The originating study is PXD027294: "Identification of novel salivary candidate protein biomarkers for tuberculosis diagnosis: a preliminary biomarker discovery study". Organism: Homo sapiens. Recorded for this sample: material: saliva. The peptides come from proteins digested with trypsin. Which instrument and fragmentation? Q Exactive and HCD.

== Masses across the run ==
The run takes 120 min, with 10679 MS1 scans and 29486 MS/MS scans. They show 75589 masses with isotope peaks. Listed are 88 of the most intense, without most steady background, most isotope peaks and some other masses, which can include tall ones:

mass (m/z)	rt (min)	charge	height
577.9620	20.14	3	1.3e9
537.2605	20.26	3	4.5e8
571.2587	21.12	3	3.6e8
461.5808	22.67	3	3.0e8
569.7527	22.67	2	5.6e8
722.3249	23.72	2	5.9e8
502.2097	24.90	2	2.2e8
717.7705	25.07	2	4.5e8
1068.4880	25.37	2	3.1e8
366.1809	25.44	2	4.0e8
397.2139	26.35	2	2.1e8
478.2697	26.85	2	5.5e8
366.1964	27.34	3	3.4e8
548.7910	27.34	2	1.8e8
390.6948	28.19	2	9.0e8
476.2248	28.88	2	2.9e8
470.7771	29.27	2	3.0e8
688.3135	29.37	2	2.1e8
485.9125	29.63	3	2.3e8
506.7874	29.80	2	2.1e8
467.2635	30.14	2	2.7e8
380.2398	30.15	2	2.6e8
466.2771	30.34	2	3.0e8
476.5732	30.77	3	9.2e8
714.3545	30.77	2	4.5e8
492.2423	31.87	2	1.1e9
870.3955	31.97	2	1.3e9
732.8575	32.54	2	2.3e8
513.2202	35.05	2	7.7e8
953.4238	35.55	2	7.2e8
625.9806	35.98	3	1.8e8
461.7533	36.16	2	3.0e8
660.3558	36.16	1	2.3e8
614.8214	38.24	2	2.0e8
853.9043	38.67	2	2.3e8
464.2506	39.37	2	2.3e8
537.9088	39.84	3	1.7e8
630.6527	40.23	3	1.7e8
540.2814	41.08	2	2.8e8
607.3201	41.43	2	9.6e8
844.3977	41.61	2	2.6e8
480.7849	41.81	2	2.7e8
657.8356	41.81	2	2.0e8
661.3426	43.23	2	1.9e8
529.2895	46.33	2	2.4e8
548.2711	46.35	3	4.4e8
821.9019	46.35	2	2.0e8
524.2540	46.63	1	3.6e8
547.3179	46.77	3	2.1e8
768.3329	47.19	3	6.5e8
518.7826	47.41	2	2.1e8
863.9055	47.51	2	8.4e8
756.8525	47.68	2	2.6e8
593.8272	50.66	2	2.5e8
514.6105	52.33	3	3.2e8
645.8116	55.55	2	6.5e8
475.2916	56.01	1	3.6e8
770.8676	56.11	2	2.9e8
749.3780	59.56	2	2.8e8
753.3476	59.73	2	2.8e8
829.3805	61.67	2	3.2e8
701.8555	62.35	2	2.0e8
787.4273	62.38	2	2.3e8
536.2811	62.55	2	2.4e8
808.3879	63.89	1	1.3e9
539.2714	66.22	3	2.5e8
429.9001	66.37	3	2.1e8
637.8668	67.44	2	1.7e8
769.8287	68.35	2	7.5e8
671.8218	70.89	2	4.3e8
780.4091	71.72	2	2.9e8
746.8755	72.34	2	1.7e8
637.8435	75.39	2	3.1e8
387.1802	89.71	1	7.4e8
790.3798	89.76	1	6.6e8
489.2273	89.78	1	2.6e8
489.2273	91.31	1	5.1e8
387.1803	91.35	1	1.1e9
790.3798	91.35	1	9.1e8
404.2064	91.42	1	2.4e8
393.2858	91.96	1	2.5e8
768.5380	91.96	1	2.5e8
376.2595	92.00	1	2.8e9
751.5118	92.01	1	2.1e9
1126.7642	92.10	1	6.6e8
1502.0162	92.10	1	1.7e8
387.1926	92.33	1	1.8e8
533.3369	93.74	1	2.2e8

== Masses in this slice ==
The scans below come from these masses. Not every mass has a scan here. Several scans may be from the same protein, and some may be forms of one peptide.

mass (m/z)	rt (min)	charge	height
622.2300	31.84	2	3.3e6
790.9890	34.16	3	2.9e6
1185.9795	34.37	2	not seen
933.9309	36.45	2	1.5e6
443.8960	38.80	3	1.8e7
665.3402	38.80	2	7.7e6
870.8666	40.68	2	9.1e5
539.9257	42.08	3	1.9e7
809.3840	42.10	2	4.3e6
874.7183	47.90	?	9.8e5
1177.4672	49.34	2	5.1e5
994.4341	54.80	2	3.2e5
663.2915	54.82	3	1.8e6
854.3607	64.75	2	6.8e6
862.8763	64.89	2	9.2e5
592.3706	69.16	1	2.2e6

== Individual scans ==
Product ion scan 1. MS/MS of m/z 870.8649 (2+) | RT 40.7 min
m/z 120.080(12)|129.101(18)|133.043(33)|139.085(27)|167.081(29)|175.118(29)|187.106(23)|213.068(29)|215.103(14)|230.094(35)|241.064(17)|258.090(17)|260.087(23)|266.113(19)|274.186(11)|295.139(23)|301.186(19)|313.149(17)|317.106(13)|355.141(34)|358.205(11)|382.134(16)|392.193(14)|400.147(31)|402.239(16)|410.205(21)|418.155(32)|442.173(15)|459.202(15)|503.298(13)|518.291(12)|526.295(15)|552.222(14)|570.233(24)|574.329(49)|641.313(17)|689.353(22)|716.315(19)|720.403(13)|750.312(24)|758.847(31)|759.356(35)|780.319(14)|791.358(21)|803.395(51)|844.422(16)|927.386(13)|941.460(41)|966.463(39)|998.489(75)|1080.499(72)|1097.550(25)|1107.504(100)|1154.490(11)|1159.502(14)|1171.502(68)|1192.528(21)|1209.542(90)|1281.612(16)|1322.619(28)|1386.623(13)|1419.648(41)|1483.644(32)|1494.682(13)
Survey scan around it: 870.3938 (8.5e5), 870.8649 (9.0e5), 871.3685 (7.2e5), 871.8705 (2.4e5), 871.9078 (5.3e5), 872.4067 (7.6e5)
Possible identities:
1. C[Carbamidomethyl]PPSQPFFNEDQM[Oxidation]K, 0.65
From: Mucin-5B (MUC5B, Q9HC84), if the peptide is right
Fragment ions:
m/z 120.080(12) [immonium F]|129.101(18) [y1-H2O]|133.043(33) [a1]|139.085(27) [n/a]|167.081(29) [n/a]|175.118(29) [n/a]|187.106(23) [n/a]|213.068(29) [n/a]|215.103(14) [n/a]|230.094(35) [a2]|241.064(17) [n/a]|258.090(17) [b2]|260.087(23) [n/a]|266.113(19) [n/a]|274.186(11) [n/a]|295.139(23) [n/a]|301.186(19) [n/a]|313.149(17) [n/a]|317.106(13) [n/a]|355.141(34) [b3]|358.205(11) [y3-CH4SO]|382.134(16) [n/a]|392.193(14) [n/a]|400.147(31) [n/a]|402.239(16) [n/a]|410.205(21) [n/a]|418.155(32) [n/a]|442.173(15) [b4]|459.202(15) [n/a]|503.298(13) [n/a]|518.291(12) [n/a]|526.295(15) [n/a]|552.222(14) [b5-H2O]|570.233(24) [b5]|574.329(49) [n/a]|641.313(17) [n/a]|689.353(22) [n/a]|716.315(19) [y6-CH4SO]|720.403(13) [n/a]|750.312(24) [n/a]|758.847(31) [n/a]|759.356(35) [n/a]|780.319(14) [y6]|791.358(21) [n/a]|803.395(51) [n/a]|844.422(16) [n/a]|927.386(13) [y7]|941.460(41) [n/a]|966.463(39) [n/a]|998.489(75) [n/a]|1080.499(72) [n/a]|1097.550(25) [n/a]|1107.504(100) [y9-CH4SO]|1154.490(11) [y9-NH3]|1159.502(14) [n/a]|1171.502(68) [y9]|1192.528(21) [n/a]|1209.542(90) [n/a]|1281.612(16) [n/a]|1322.619(28) [n/a]|1386.623(13) [n/a]|1419.648(41) [y12-CH4SO]|1483.644(32) [y12]|1494.682(13) [n/a]

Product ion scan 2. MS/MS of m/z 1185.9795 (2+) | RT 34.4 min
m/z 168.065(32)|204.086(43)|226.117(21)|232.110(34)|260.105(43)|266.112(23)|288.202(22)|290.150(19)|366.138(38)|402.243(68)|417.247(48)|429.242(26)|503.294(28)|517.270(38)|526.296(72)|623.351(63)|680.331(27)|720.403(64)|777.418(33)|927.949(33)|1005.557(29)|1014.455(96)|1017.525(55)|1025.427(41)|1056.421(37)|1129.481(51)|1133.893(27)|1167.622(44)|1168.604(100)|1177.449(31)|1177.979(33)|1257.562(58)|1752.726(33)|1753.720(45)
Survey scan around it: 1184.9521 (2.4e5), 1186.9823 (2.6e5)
Possible identities:
1. C[Carbamidomethyl]VAQC[Carbamidomethyl]GC[Carbamidomethyl]YDKDGNYYDVGAR, 0.90
From: Mucin-5B (MUC5B, Q9HC84)
Fragment ions:
m/z 168.065(32) [n/a]|204.086(43) [n/a]|226.117(21) [n/a]|232.110(34) [a2]|260.105(43) [b2]|266.112(23) [n/a]|288.202(22) [n/a]|290.150(19) [n/a]|366.138(38) [n/a]|402.243(68) [y4]|417.247(48) [n/a]|429.242(26) [n/a]|503.294(28) [n/a]|517.270(38) [y5]|526.296(72) [n/a]|623.351(63) [n/a]|680.331(27) [y6]|720.403(64) [n/a]|777.418(33) [n/a]|927.949(33) [n/a]|1005.557(29) [n/a]|1014.455(96) [y9]|1017.525(55) [n/a]|1025.427(41) [n/a]|1056.421(37) [y18++]|1129.481(51) [y10]|1133.893(27) [n/a]|1167.622(44) [n/a]|1168.604(100) [n/a]|1177.449(31) [precursor-NH3++]|1177.979(33) [n/a]|1257.562(58) [y11]|1752.726(33) [y15]|1753.720(45) [y15 iso1]

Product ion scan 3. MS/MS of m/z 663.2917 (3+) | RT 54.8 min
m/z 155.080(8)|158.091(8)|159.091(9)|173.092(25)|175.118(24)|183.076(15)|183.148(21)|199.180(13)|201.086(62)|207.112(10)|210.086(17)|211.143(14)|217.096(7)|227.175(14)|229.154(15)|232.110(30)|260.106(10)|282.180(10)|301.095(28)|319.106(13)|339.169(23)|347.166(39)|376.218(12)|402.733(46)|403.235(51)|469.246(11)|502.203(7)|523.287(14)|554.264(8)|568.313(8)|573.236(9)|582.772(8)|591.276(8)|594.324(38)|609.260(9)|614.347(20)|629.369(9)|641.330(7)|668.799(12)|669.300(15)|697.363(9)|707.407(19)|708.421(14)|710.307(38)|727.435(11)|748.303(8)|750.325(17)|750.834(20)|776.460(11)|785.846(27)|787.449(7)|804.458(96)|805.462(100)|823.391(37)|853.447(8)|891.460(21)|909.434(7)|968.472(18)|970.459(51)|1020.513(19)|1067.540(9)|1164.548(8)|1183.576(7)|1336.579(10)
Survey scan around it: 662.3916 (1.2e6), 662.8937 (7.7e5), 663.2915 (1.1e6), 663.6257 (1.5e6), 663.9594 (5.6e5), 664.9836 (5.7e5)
Possible identities:
1. GTC[Carbamidomethyl]VAYGDGHFITFDGDR, 0.99
From: Mucin-5B (MUC5B, Q9HC84)
Fragment ions:
m/z 155.080(8) [n/a]|158.091(8) [y1-NH3]|159.091(9) [n/a]|173.092(25) [n/a]|175.118(24) [y1]|183.076(15) [n/a]|183.148(21) [n/a]|199.180(13) [n/a]|201.086(62) [n/a]|207.112(10) [n/a]|210.086(17) [n/a]|211.143(14) [n/a]|217.096(7) [n/a]|227.175(14) [n/a]|229.154(15) [n/a]|232.110(30) [n/a]|260.106(10) [n/a]|282.180(10) [n/a]|301.095(28) [b3-H2O]|319.106(13) [b3]|339.169(23) [n/a]|347.166(39) [y3]|376.218(12) [n/a]|402.733(46) [n/a]|403.235(51) [n/a]|469.246(11) [n/a]|502.203(7) [n/a]|523.287(14) [n/a]|554.264(8) [y9++]|568.313(8) [n/a]|573.236(9) [n/a]|582.772(8) [y10++]|591.276(8) [n/a]|594.324(38) [n/a]|609.260(9) [y5]|614.347(20) [n/a]|629.369(9) [n/a]|641.330(7) [n/a]|668.799(12) [y12++]|669.300(15) [y12++ iso1]|697.363(9) [n/a]|707.407(19) [n/a]|708.421(14) [n/a]|710.307(38) [y6]|727.435(11) [n/a]|748.303(8) [n/a]|750.325(17) [y13++]|750.834(20) [n/a]|776.460(11) [n/a]|785.846(27) [y14++]|787.449(7) [n/a]|804.458(96) [n/a]|805.462(100) [n/a]|823.391(37) [y7]|853.447(8) [n/a]|891.460(21) [n/a]|909.434(7) [n/a]|968.472(18) [n/a]|970.459(51) [y8]|1020.513(19) [n/a]|1067.540(9) [n/a]|1164.548(8) [y10]|1183.576(7) [n/a]|1336.579(10) [y12]

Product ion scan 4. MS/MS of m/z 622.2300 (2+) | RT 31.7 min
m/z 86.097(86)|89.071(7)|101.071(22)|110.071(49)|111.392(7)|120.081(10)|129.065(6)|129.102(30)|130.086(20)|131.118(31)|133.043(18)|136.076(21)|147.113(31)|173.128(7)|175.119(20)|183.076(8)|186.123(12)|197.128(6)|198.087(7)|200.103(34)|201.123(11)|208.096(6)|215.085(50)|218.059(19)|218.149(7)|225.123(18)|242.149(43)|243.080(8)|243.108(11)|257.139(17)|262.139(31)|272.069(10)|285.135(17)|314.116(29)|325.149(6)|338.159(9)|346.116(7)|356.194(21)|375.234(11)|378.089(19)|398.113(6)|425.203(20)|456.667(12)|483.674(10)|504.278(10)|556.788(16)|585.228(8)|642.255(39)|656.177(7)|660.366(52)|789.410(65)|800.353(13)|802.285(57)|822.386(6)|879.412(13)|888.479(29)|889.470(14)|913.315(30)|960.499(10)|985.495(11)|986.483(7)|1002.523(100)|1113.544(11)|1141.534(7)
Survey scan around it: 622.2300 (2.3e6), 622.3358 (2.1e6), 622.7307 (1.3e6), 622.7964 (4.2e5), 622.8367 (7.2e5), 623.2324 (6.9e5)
Possible identities:
1. C[Pyro-carbamidomethyl]VAQC[Carbamidomethyl]GC[Carbamidomethyl]YDK, 0.75
From: Mucin-5B (MUC5B, Q9HC84), if the peptide is right
Fragment ions:
m/z 86.097(86) [n/a]|89.071(7) [n/a]|101.071(22) [immonium Q]|110.071(49) [n/a]|111.392(7) [n/a]|120.081(10) [n/a]|129.065(6) [n/a]|129.102(30) [y1-H2O]|130.086(20) [y1-NH3]|131.118(31) [n/a]|133.043(18) [immonium C(cam)]|136.076(21) [immonium Y]|147.113(31) [y1]|173.128(7) [n/a]|175.119(20) [n/a]|183.076(8) [n/a]|186.123(12) [n/a]|197.128(6) [n/a]|198.087(7) [n/a]|200.103(34) [n/a]|201.123(11) [n/a]|208.096(6) [n/a]|215.085(50) [a2]|218.059(19) [n/a]|218.149(7) [n/a]|225.123(18) [n/a]|242.149(43) [n/a]|243.080(8) [b2]|243.108(11) [n/a]|257.139(17) [n/a]|262.139(31) [y2]|272.069(10) [n/a]|285.135(17) [n/a]|314.116(29) [b3]|325.149(6) [n/a]|338.159(9) [n/a]|346.116(7) [internal-QC[Carbamidomethyl]G]|356.194(21) [n/a]|375.234(11) [n/a]|378.089(19) [internal-C[Carbamidomethyl]GC[Carbamidomethyl]]|398.113(6) [n/a]|425.203(20) [y3]|456.667(12) [y7-H2O++]|483.674(10) [n/a]|504.278(10) [n/a]|556.788(16) [n/a]|585.228(8) [y4]|642.255(39) [y5]|656.177(7) [n/a]|660.366(52) [n/a]|789.410(65) [n/a]|800.353(13) [n/a]|802.285(57) [y6]|822.386(6) [n/a]|879.412(13) [n/a]|888.479(29) [n/a]|889.470(14) [n/a]|913.315(30) [y7-NH3]|960.499(10) [n/a]|985.495(11) [n/a]|986.483(7) [n/a]|1002.523(100) [n/a]|1113.544(11) [n/a]|1141.534(7) [n/a]

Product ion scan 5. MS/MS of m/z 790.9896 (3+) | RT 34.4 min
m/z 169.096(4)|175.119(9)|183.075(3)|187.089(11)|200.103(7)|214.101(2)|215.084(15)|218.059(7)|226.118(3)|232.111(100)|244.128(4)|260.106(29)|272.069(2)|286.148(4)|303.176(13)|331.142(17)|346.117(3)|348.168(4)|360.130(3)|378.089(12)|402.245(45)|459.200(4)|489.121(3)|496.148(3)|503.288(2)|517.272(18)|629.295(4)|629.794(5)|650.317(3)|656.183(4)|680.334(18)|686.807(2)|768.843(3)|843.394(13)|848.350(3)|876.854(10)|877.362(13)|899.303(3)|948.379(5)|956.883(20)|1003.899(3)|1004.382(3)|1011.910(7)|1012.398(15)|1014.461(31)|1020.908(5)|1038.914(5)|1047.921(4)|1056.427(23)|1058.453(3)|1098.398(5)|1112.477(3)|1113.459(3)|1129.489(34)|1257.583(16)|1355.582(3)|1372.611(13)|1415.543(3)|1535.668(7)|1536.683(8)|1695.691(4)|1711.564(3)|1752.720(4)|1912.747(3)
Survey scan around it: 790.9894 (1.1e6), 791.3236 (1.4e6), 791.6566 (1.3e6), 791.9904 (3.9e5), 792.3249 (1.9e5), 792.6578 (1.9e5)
The same neutral mass as scan 2, in a different charge state and at about the same time. Shared peaks include that scan's y4, y5, y6, y9, y10, y11, y15 and y18++.
Possible identities:
1. C[Carbamidomethyl]VAQC[Carbamidomethyl]GC[Carbamidomethyl]YDKDGNYYDVGAR, 0.99
From: Mucin-5B (MUC5B, Q9HC84)
Fragment ions:
m/z 169.096(4) [n/a]|175.119(9) [y1]|183.075(3) [n/a]|187.089(11) [n/a]|200.103(7) [internal-AQ]|214.101(2) [n/a]|215.084(15) [n/a]|218.059(7) [internal-C[Carbamidomethyl]G]|226.118(3) [n/a]|232.111(100) [a2]|244.128(4) [internal-DK]|260.106(29) [b2]|272.069(2) [n/a]|286.148(4) [y3-NH3]|303.176(13) [y3]|331.142(17) [b3]|346.117(3) [internal-QC[Carbamidomethyl]G]|348.168(4) [n/a]|360.130(3) [internal-AQC[Carbamidomethyl]]|378.089(12) [internal-C[Carbamidomethyl]GC[Carbamidomethyl]]|402.245(45) [y4]|459.200(4) [b4]|489.121(3) [n/a]|496.148(3) [internal-GC[Carbamidomethyl]YD]|503.288(2) [n/a]|517.272(18) [y5]|629.295(4) [y11++]|629.794(5) [y11++ iso1]|650.317(3) [n/a]|656.183(4) [n/a]|680.334(18) [y6]|686.807(2) [y12++]|768.843(3) [n/a]|843.394(13) [y7]|848.350(3) [y14++]|876.854(10) [n/a]|877.362(13) [n/a]|899.303(3) [n/a]|948.379(5) [n/a]|956.883(20) [y16++]|1003.899(3) [n/a]|1004.382(3) [n/a]|1011.910(7) [y17-H2O++]|1012.398(15) [y17-NH3++]|1014.461(31) [y9]|1020.908(5) [y17++]|1038.914(5) [n/a]|1047.921(4) [y18-NH3++]|1056.427(23) [y18++]|1058.453(3) [n/a]|1098.398(5) [n/a]|1112.477(3) [n/a]|1113.459(3) [n/a]|1129.489(34) [y10]|1257.583(16) [y11]|1355.582(3) [y12-NH3]|1372.611(13) [y12]|1415.543(3) [n/a]|1535.668(7) [y13]|1536.683(8) [y13 iso1]|1695.691(4) [y14]|1711.564(3) [n/a]|1752.720(4) [y15]|1912.747(3) [y16]

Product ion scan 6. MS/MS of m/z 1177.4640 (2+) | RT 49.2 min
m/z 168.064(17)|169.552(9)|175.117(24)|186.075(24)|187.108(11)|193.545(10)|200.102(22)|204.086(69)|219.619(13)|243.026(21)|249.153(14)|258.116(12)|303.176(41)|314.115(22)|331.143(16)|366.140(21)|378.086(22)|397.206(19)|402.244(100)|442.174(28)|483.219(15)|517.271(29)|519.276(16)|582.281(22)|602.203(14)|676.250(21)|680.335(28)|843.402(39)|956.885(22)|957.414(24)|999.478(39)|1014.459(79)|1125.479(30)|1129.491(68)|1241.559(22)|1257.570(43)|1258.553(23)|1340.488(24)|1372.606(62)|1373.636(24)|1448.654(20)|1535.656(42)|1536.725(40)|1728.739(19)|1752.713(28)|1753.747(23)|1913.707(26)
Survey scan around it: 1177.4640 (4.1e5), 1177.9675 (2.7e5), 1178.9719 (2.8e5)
Against scan 2, this peptide measures about 17.03 Da lighter. Shared peaks include that scan's y4, y5, y6, y9, y10, y11 and y15.
Possible identities:
1. C[Pyro-carbamidomethyl]VAQC[Carbamidomethyl]GC[Carbamidomethyl]YDKDGNYYDVGAR, 0.70
From: Mucin-5B (MUC5B, Q9HC84), if the peptide is right
Fragment ions:
m/z 168.064(17) [n/a]|169.552(9) [n/a]|175.117(24) [y1]|186.075(24) [n/a]|187.108(11) [n/a]|193.545(10) [n/a]|200.102(22) [internal-AQ]|204.086(69) [n/a]|219.619(13) [n/a]|243.026(21) [n/a]|249.153(14) [n/a]|258.116(12) [n/a]|303.176(41) [y3]|314.115(22) [b3]|331.143(16) [n/a]|366.140(21) [n/a]|378.086(22) [internal-C[Carbamidomethyl]GC[Carbamidomethyl]]|397.206(19) [n/a]|402.244(100) [y4]|442.174(28) [b4]|483.219(15) [n/a]|517.271(29) [y5]|519.276(16) [n/a]|582.281(22) [n/a]|602.203(14) [b5]|676.250(21) [n/a]|680.335(28) [y6]|843.402(39) [y7]|956.885(22) [y16++]|957.414(24) [n/a]|999.478(39) [n/a]|1014.459(79) [y9]|1125.479(30) [n/a]|1129.491(68) [y10]|1241.559(22) [n/a]|1257.570(43) [y11]|1258.553(23) [n/a]|1340.488(24) [n/a]|1372.606(62) [y12]|1373.636(24) [n/a]|1448.654(20) [n/a]|1535.656(42) [y13]|1536.725(40) [n/a]|1728.739(19) [n/a]|1752.713(28) [y15]|1753.747(23) [n/a]|1913.707(26) [n/a]

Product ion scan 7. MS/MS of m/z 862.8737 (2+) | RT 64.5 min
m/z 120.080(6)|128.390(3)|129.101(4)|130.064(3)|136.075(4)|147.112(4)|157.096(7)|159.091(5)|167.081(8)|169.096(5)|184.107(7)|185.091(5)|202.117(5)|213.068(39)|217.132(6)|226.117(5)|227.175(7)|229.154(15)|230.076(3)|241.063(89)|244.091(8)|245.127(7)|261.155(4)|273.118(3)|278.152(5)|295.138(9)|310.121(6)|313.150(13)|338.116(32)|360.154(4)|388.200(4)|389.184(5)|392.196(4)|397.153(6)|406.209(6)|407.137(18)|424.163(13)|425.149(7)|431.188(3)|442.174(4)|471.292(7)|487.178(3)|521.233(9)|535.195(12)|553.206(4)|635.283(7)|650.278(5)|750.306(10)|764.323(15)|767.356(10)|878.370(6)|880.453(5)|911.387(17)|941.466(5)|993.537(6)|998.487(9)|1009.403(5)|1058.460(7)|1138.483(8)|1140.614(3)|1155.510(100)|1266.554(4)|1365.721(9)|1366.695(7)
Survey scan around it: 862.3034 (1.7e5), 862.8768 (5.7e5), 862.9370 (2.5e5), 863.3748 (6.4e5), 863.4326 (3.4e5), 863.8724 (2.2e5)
Possible identities:
1. C[Carbamidomethyl]PPSQPFFNEDQMK, 0.99
From: Mucin-5B (MUC5B, Q9HC84)
Fragment ions:
m/z 120.080(6) [immonium F]|128.390(3) [n/a]|129.101(4) [y1-H2O]|130.064(3) [n/a]|136.075(4) [n/a]|147.112(4) [y1]|157.096(7) [n/a]|159.091(5) [n/a]|167.081(8) [n/a]|169.096(5) [n/a]|184.107(7) [n/a]|185.091(5) [n/a]|202.117(5) [n/a]|213.068(39) [n/a]|217.132(6) [n/a]|226.117(5) [n/a]|227.175(7) [n/a]|229.154(15) [n/a]|230.076(3) [n/a]|241.063(89) [n/a]|244.091(8) [n/a]|245.127(7) [n/a]|261.155(4) [n/a]|273.118(3) [n/a]|278.152(5) [y2]|295.138(9) [internal-PSQ-H2O]|310.121(6) [n/a]|313.150(13) [internal-PSQ]|338.116(32) [n/a]|360.154(4) [n/a]|388.200(4) [y3-H2O]|389.184(5) [y3-NH3]|392.196(4) [internal-PFF]|397.153(6) [n/a]|406.209(6) [y3]|407.137(18) [n/a]|424.163(13) [b4-H2O]|425.149(7) [n/a]|431.188(3) [n/a]|442.174(4) [b4]|471.292(7) [n/a]|487.178(3) [internal-NEDQ]|521.233(9) [y4]|535.195(12) [n/a]|553.206(4) [b5-NH3]|635.283(7) [internal-PFFNE]|650.278(5) [y5]|750.306(10) [internal-PFFNED]|764.323(15) [y6]|767.356(10) [n/a]|878.370(6) [n/a]|880.453(5) [n/a]|911.387(17) [y7]|941.466(5) [n/a]|993.537(6) [n/a]|998.487(9) [n/a]|1009.403(5) [n/a]|1058.460(7) [y8]|1138.483(8) [y9-NH3]|1140.614(3) [n/a]|1155.510(100) [y9]|1266.554(4) [y10-NH3]|1365.721(9) [n/a]|1366.695(7) [n/a]

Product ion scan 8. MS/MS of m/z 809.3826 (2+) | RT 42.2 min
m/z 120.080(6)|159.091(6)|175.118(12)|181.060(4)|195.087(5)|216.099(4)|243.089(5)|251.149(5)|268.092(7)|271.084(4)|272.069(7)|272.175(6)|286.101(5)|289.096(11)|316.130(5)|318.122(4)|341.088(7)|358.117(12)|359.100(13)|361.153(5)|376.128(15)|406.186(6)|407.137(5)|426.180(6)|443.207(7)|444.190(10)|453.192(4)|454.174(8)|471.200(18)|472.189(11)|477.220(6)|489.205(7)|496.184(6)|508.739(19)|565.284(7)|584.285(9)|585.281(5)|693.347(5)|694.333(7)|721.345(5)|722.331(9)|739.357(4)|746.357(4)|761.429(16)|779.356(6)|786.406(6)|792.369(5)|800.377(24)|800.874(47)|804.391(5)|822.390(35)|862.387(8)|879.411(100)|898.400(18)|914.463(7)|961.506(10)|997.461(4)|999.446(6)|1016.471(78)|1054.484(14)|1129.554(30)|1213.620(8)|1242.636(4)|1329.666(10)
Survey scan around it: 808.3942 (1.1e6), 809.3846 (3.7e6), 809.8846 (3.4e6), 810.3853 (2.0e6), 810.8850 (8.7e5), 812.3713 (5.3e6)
Possible identities:
1. QC[Carbamidomethyl]SILHGPTFAAC[Carbamidomethyl]R, 0.99
From: Mucin-5B (MUC5B, Q9HC84)
Fragment ions:
m/z 120.080(6) [immonium F]|159.091(6) [n/a]|175.118(12) [y1]|181.060(4) [n/a]|195.087(5) [internal-HG]|216.099(4) [n/a]|243.089(5) [n/a]|251.149(5) [internal-LH]|268.092(7) [n/a]|271.084(4) [b2-H2O]|272.069(7) [b2-NH3]|272.175(6) [n/a]|286.101(5) [n/a]|289.096(11) [b2]|316.130(5) [n/a]|318.122(4) [y2-NH3]|341.088(7) [n/a]|358.117(12) [b3-H2O]|359.100(13) [b3-NH3]|361.153(5) [internal-C[Carbamidomethyl]SI]|376.128(15) [b3]|406.186(6) [y3]|407.137(5) [n/a]|426.180(6) [n/a]|443.207(7) [n/a]|444.190(10) [n/a]|453.192(4) [n/a]|454.174(8) [n/a]|471.200(18) [b4-H2O]|472.189(11) [b4-NH3]|477.220(6) [y4]|489.205(7) [n/a]|496.184(6) [n/a]|508.739(19) [y9++]|565.284(7) [y10++]|584.285(9) [b5-H2O]|585.281(5) [n/a]|693.347(5) [n/a]|694.333(7) [n/a]|721.345(5) [b6-H2O]|722.331(9) [b13++]|739.357(4) [b6]|746.357(4) [n/a]|761.429(16) [n/a]|779.356(6) [b7-NH3]|786.406(6) [n/a]|792.369(5) [n/a]|800.377(24) [precursor-H2O++]|800.874(47) [precursor-NH3++]|804.391(5) [n/a]|822.390(35) [y7]|862.387(8) [y8-NH3]|879.411(100) [y8]|898.400(18) [n/a]|914.463(7) [n/a]|961.506(10) [n/a]|997.461(4) [n/a]|999.446(6) [y9-NH3]|1016.471(78) [y9]|1054.484(14) [n/a]|1129.554(30) [y10]|1213.620(8) [n/a]|1242.636(4) [y11]|1329.666(10) [y12]

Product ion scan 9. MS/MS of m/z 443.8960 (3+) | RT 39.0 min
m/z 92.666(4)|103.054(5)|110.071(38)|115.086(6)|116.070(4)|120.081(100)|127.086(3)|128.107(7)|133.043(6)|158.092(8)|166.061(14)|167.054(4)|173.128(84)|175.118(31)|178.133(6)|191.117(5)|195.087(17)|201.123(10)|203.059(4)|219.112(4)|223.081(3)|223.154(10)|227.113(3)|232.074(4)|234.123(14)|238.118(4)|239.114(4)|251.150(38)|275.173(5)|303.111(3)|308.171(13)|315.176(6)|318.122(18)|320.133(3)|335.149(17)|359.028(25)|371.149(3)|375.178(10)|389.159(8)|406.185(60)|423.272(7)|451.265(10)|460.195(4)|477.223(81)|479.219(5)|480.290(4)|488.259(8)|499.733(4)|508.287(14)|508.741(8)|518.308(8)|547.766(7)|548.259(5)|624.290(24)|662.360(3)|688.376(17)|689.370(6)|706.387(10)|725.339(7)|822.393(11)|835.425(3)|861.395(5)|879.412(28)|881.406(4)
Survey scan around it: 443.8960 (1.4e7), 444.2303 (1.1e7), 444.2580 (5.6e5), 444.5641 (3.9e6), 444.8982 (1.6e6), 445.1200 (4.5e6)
Against scan 8, the neutral mass is about 288.08 Da lighter. Shared peaks include scan 8's y1, y3, y4, y7, y8 and y9++. Moved by the same mass: scan 8's b6 to 451.27 (b4 here).
Possible identities:
1. SILHGPTFAAC[Carbamidomethyl]R, 0.99
From: Mucin-5B (MUC5B, Q9HC84)
Fragment ions:
m/z 92.666(4) [n/a]|103.054(5) [n/a]|110.071(38) [immonium H]|115.086(6) [n/a]|116.070(4) [n/a]|120.081(100) [immonium F]|127.086(3) [n/a]|128.107(7) [n/a]|133.043(6) [immonium C(cam)]|158.092(8) [y1-NH3]|166.061(14) [n/a]|167.054(4) [n/a]|173.128(84) [a2]|175.118(31) [y1]|178.133(6) [n/a]|191.117(5) [internal-FA-CO]|195.087(17) [internal-HG]|201.123(10) [b2]|203.059(4) [n/a]|219.112(4) [internal-FA]|223.081(3) [n/a]|223.154(10) [internal-LH-CO]|227.113(3) [n/a]|232.074(4) [internal-AC[Carbamidomethyl]]|234.123(14) [n/a]|238.118(4) [n/a]|239.114(4) [y4++]|251.150(38) [internal-LH]|275.173(5) [n/a]|303.111(3) [internal-AAC[Carbamidomethyl]]|308.171(13) [internal-LHG]|315.176(6) [n/a]|318.122(18) [y2-NH3]|320.133(3) [n/a]|335.149(17) [y2]|359.028(25) [n/a]|371.149(3) [n/a]|375.178(10) [n/a]|389.159(8) [y3-NH3]|406.185(60) [y3]|423.272(7) [a4]|451.265(10) [b4]|460.195(4) [y4-NH3]|477.223(81) [y4]|479.219(5) [n/a]|480.290(4) [a5]|488.259(8) [n/a]|499.733(4) [y9-H2O++]|508.287(14) [b5]|508.741(8) [y9++]|518.308(8) [n/a]|547.766(7) [n/a]|548.259(5) [n/a]|624.290(24) [y5]|662.360(3) [n/a]|688.376(17) [b7-H2O]|689.370(6) [n/a]|706.387(10) [b7]|725.339(7) [y6]|822.393(11) [y7]|835.425(3) [n/a]|861.395(5) [y8-H2O]|879.412(28) [y8]|881.406(4) [n/a]

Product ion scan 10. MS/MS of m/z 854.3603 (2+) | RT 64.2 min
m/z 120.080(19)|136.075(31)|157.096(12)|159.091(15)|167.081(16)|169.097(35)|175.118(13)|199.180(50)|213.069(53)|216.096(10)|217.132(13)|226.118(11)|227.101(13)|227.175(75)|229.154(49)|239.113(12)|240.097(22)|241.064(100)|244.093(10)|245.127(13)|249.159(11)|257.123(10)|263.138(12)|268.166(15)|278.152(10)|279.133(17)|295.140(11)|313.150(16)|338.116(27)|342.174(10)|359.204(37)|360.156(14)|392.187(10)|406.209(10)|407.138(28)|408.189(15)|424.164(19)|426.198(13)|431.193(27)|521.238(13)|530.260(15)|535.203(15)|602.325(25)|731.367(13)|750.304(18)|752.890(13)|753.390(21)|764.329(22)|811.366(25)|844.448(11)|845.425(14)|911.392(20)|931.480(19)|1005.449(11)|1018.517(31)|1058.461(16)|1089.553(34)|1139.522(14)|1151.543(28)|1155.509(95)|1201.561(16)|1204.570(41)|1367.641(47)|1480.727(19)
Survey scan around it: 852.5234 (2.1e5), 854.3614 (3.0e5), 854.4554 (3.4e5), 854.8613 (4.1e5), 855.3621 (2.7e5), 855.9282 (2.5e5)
Compared with scan 7, the neutral mass is about 17.03 Da lighter. Recurring here: scan 7's y2, y3, y4, y6, y7 and y9.
Possible identities:
1. C[Pyro-carbamidomethyl]PPSQPFFNEDQMK, 0.75
From: Mucin-5B (MUC5B, Q9HC84), if the peptide is right
Fragment ions:
m/z 120.080(19) [immonium F]|136.075(31) [n/a]|157.096(12) [n/a]|159.091(15) [n/a]|167.081(16) [n/a]|169.097(35) [n/a]|175.118(13) [n/a]|199.180(50) [n/a]|213.069(53) [a2]|216.096(10) [n/a]|217.132(13) [n/a]|226.118(11) [n/a]|227.101(13) [n/a]|227.175(75) [n/a]|229.154(49) [n/a]|239.113(12) [n/a]|240.097(22) [n/a]|241.064(100) [b2]|244.093(10) [n/a]|245.127(13) [n/a]|249.159(11) [n/a]|257.123(10) [n/a]|263.138(12) [n/a]|268.166(15) [n/a]|278.152(10) [y2]|279.133(17) [n/a]|295.140(11) [internal-PSQ-H2O]|313.150(16) [internal-PSQ]|338.116(27) [b3]|342.174(10) [n/a]|359.204(37) [n/a]|360.156(14) [n/a]|392.187(10) [n/a]|406.209(10) [y3]|407.138(28) [b4-H2O]|408.189(15) [n/a]|424.164(19) [n/a]|426.198(13) [n/a]|431.193(27) [n/a]|521.238(13) [y4]|530.260(15) [n/a]|535.203(15) [b5-H2O]|602.325(25) [n/a]|731.367(13) [n/a]|750.304(18) [internal-PFFNED]|752.890(13) [n/a]|753.390(21) [n/a]|764.329(22) [y6]|811.366(25) [n/a]|844.448(11) [n/a]|845.425(14) [n/a]|911.392(20) [y7]|931.480(19) [n/a]|1005.449(11) [n/a]|1018.517(31) [n/a]|1058.461(16) [n/a]|1089.553(34) [n/a]|1139.522(14) [n/a]|1151.543(28) [n/a]|1155.509(95) [y9]|1201.561(16) [n/a]|1204.570(41) [n/a]|1367.641(47) [n/a]|1480.727(19) [n/a]

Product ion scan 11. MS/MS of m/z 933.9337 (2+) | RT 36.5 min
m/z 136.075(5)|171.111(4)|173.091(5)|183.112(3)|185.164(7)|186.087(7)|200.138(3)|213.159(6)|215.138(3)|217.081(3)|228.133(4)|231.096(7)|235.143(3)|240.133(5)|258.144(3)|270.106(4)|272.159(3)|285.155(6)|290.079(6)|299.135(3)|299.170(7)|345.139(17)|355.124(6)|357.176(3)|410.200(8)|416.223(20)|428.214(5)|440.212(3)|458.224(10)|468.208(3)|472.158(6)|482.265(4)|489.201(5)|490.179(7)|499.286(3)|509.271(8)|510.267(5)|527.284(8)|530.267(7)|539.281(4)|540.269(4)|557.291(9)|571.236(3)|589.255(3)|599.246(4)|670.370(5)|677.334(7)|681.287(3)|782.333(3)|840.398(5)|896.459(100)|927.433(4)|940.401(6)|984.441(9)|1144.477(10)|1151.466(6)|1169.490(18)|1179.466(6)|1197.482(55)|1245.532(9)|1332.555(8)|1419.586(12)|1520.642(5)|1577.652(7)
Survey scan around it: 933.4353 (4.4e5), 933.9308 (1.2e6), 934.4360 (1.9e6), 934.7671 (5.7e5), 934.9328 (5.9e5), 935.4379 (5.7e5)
Possible identities:
1. IVTENIPC[Carbamidomethyl]GTTGTTC[Carbamidomethyl]S[Formyl]K, 0.15
2. IVTENIPC[Carbamidomethyl]GTTGTT[Formyl]C[Carbamidomethyl]SK, 0.10
3. IVTENIPC[Carbamidomethyl]GTTGT[Formyl]TC[Carbamidomethyl]SK, 0.10
From: Mucin-5B (MUC5B, Q9HC84), if the peptide is right
Fragment ions (first sequence):
m/z 136.075(5) [n/a]|171.111(4) [n/a]|173.091(5) [n/a]|183.112(3) [n/a]|185.164(7) [a2]|186.087(7) [n/a]|200.138(3) [n/a]|213.159(6) [b2]|215.138(3) [n/a]|217.081(3) [n/a]|228.133(4) [n/a]|231.096(7) [n/a]|235.143(3) [n/a]|240.133(5) [n/a]|258.144(3) [n/a]|270.106(4) [n/a]|272.159(3) [n/a]|285.155(6) [n/a]|290.079(6) [n/a]|299.135(3) [n/a]|299.170(7) [n/a]|345.139(17) [internal-TEN]|355.124(6) [n/a]|357.176(3) [internal-ENI]|410.200(8) [n/a]|416.223(20) [n/a]|428.214(5) [n/a]|440.212(3) [n/a]|458.224(10) [internal-TENI]|468.208(3) [n/a]|472.158(6) [n/a]|482.265(4) [n/a]|489.201(5) [n/a]|490.179(7) [n/a]|499.286(3) [n/a]|509.271(8) [n/a]|510.267(5) [n/a]|527.284(8) [n/a]|530.267(7) [n/a]|539.281(4) [b5-H2O]|540.269(4) [b5-NH3]|557.291(9) [b5]|571.236(3) [n/a]|589.255(3) [n/a]|599.246(4) [y11++]|670.370(5) [b6]|677.334(7) [n/a]|681.287(3) [y6]|782.333(3) [y7]|840.398(5) [n/a]|896.459(100) [n/a]|927.433(4) [n/a]|940.401(6) [y9]|984.441(9) [n/a]|1144.477(10) [n/a]|1151.466(6) [n/a]|1169.490(18) [n/a]|1179.466(6) [y11-H2O]|1197.482(55) [y11]|1245.532(9) [n/a]|1332.555(8) [n/a]|1419.586(12) [n/a]|1520.642(5) [n/a]|1577.652(7) [n/a]

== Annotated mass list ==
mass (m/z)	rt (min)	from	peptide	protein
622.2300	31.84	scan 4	C[Pyro-carbamidomethyl]VAQC[Carbamidomethyl]GC[Carbamidomethyl]YDK (uncertain)	MUC5B, if the peptide is right
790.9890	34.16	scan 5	C[Carbamidomethyl]VAQC[Carbamidomethyl]GC[Carbamidomethyl]YDKDGNYYDVGAR	MUC5B
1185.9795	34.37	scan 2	C[Carbamidomethyl]VAQC[Carbamidomethyl]GC[Carbamidomethyl]YDKDGNYYDVGAR	MUC5B
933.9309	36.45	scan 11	IVTENIPC[Carbamidomethyl]GTTGTTC[Carbamidomethyl]S[Formyl]K (only a guess)	MUC5B, if the peptide is right
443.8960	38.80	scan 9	SILHGPTFAAC[Carbamidomethyl]R	MUC5B
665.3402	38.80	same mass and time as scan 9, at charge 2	SILHGPTFAAC[Carbamidomethyl]R	MUC5B
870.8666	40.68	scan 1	C[Carbamidomethyl]PPSQPFFNEDQM[Oxidation]K (uncertain)	MUC5B, if the peptide is right
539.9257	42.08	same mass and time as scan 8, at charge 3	QC[Carbamidomethyl]SILHGPTFAAC[Carbamidomethyl]R	MUC5B
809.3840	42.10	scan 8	QC[Carbamidomethyl]SILHGPTFAAC[Carbamidomethyl]R	MUC5B
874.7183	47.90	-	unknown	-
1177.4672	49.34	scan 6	C[Pyro-carbamidomethyl]VAQC[Carbamidomethyl]GC[Carbamidomethyl]YDKDGNYYDVGAR (uncertain)	MUC5B, if the peptide is right
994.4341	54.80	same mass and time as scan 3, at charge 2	GTC[Carbamidomethyl]VAYGDGHFITFDGDR	MUC5B
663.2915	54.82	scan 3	GTC[Carbamidomethyl]VAYGDGHFITFDGDR	MUC5B
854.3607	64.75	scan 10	C[Pyro-carbamidomethyl]PPSQPFFNEDQMK (uncertain)	MUC5B, if the peptide is right
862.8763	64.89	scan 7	C[Carbamidomethyl]PPSQPFFNEDQMK	MUC5B
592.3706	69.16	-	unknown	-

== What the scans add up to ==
- Scans 2, 3, 5, 7, 8 and 9: 5 peptides of Mucin-5B (MUC5B, Q9HC84). These scans cover residues 893-910, 1084-1097 and 1200-1233 of its 5762 residues. Scans 1, 4, 6, 10 and 11 may belong here too.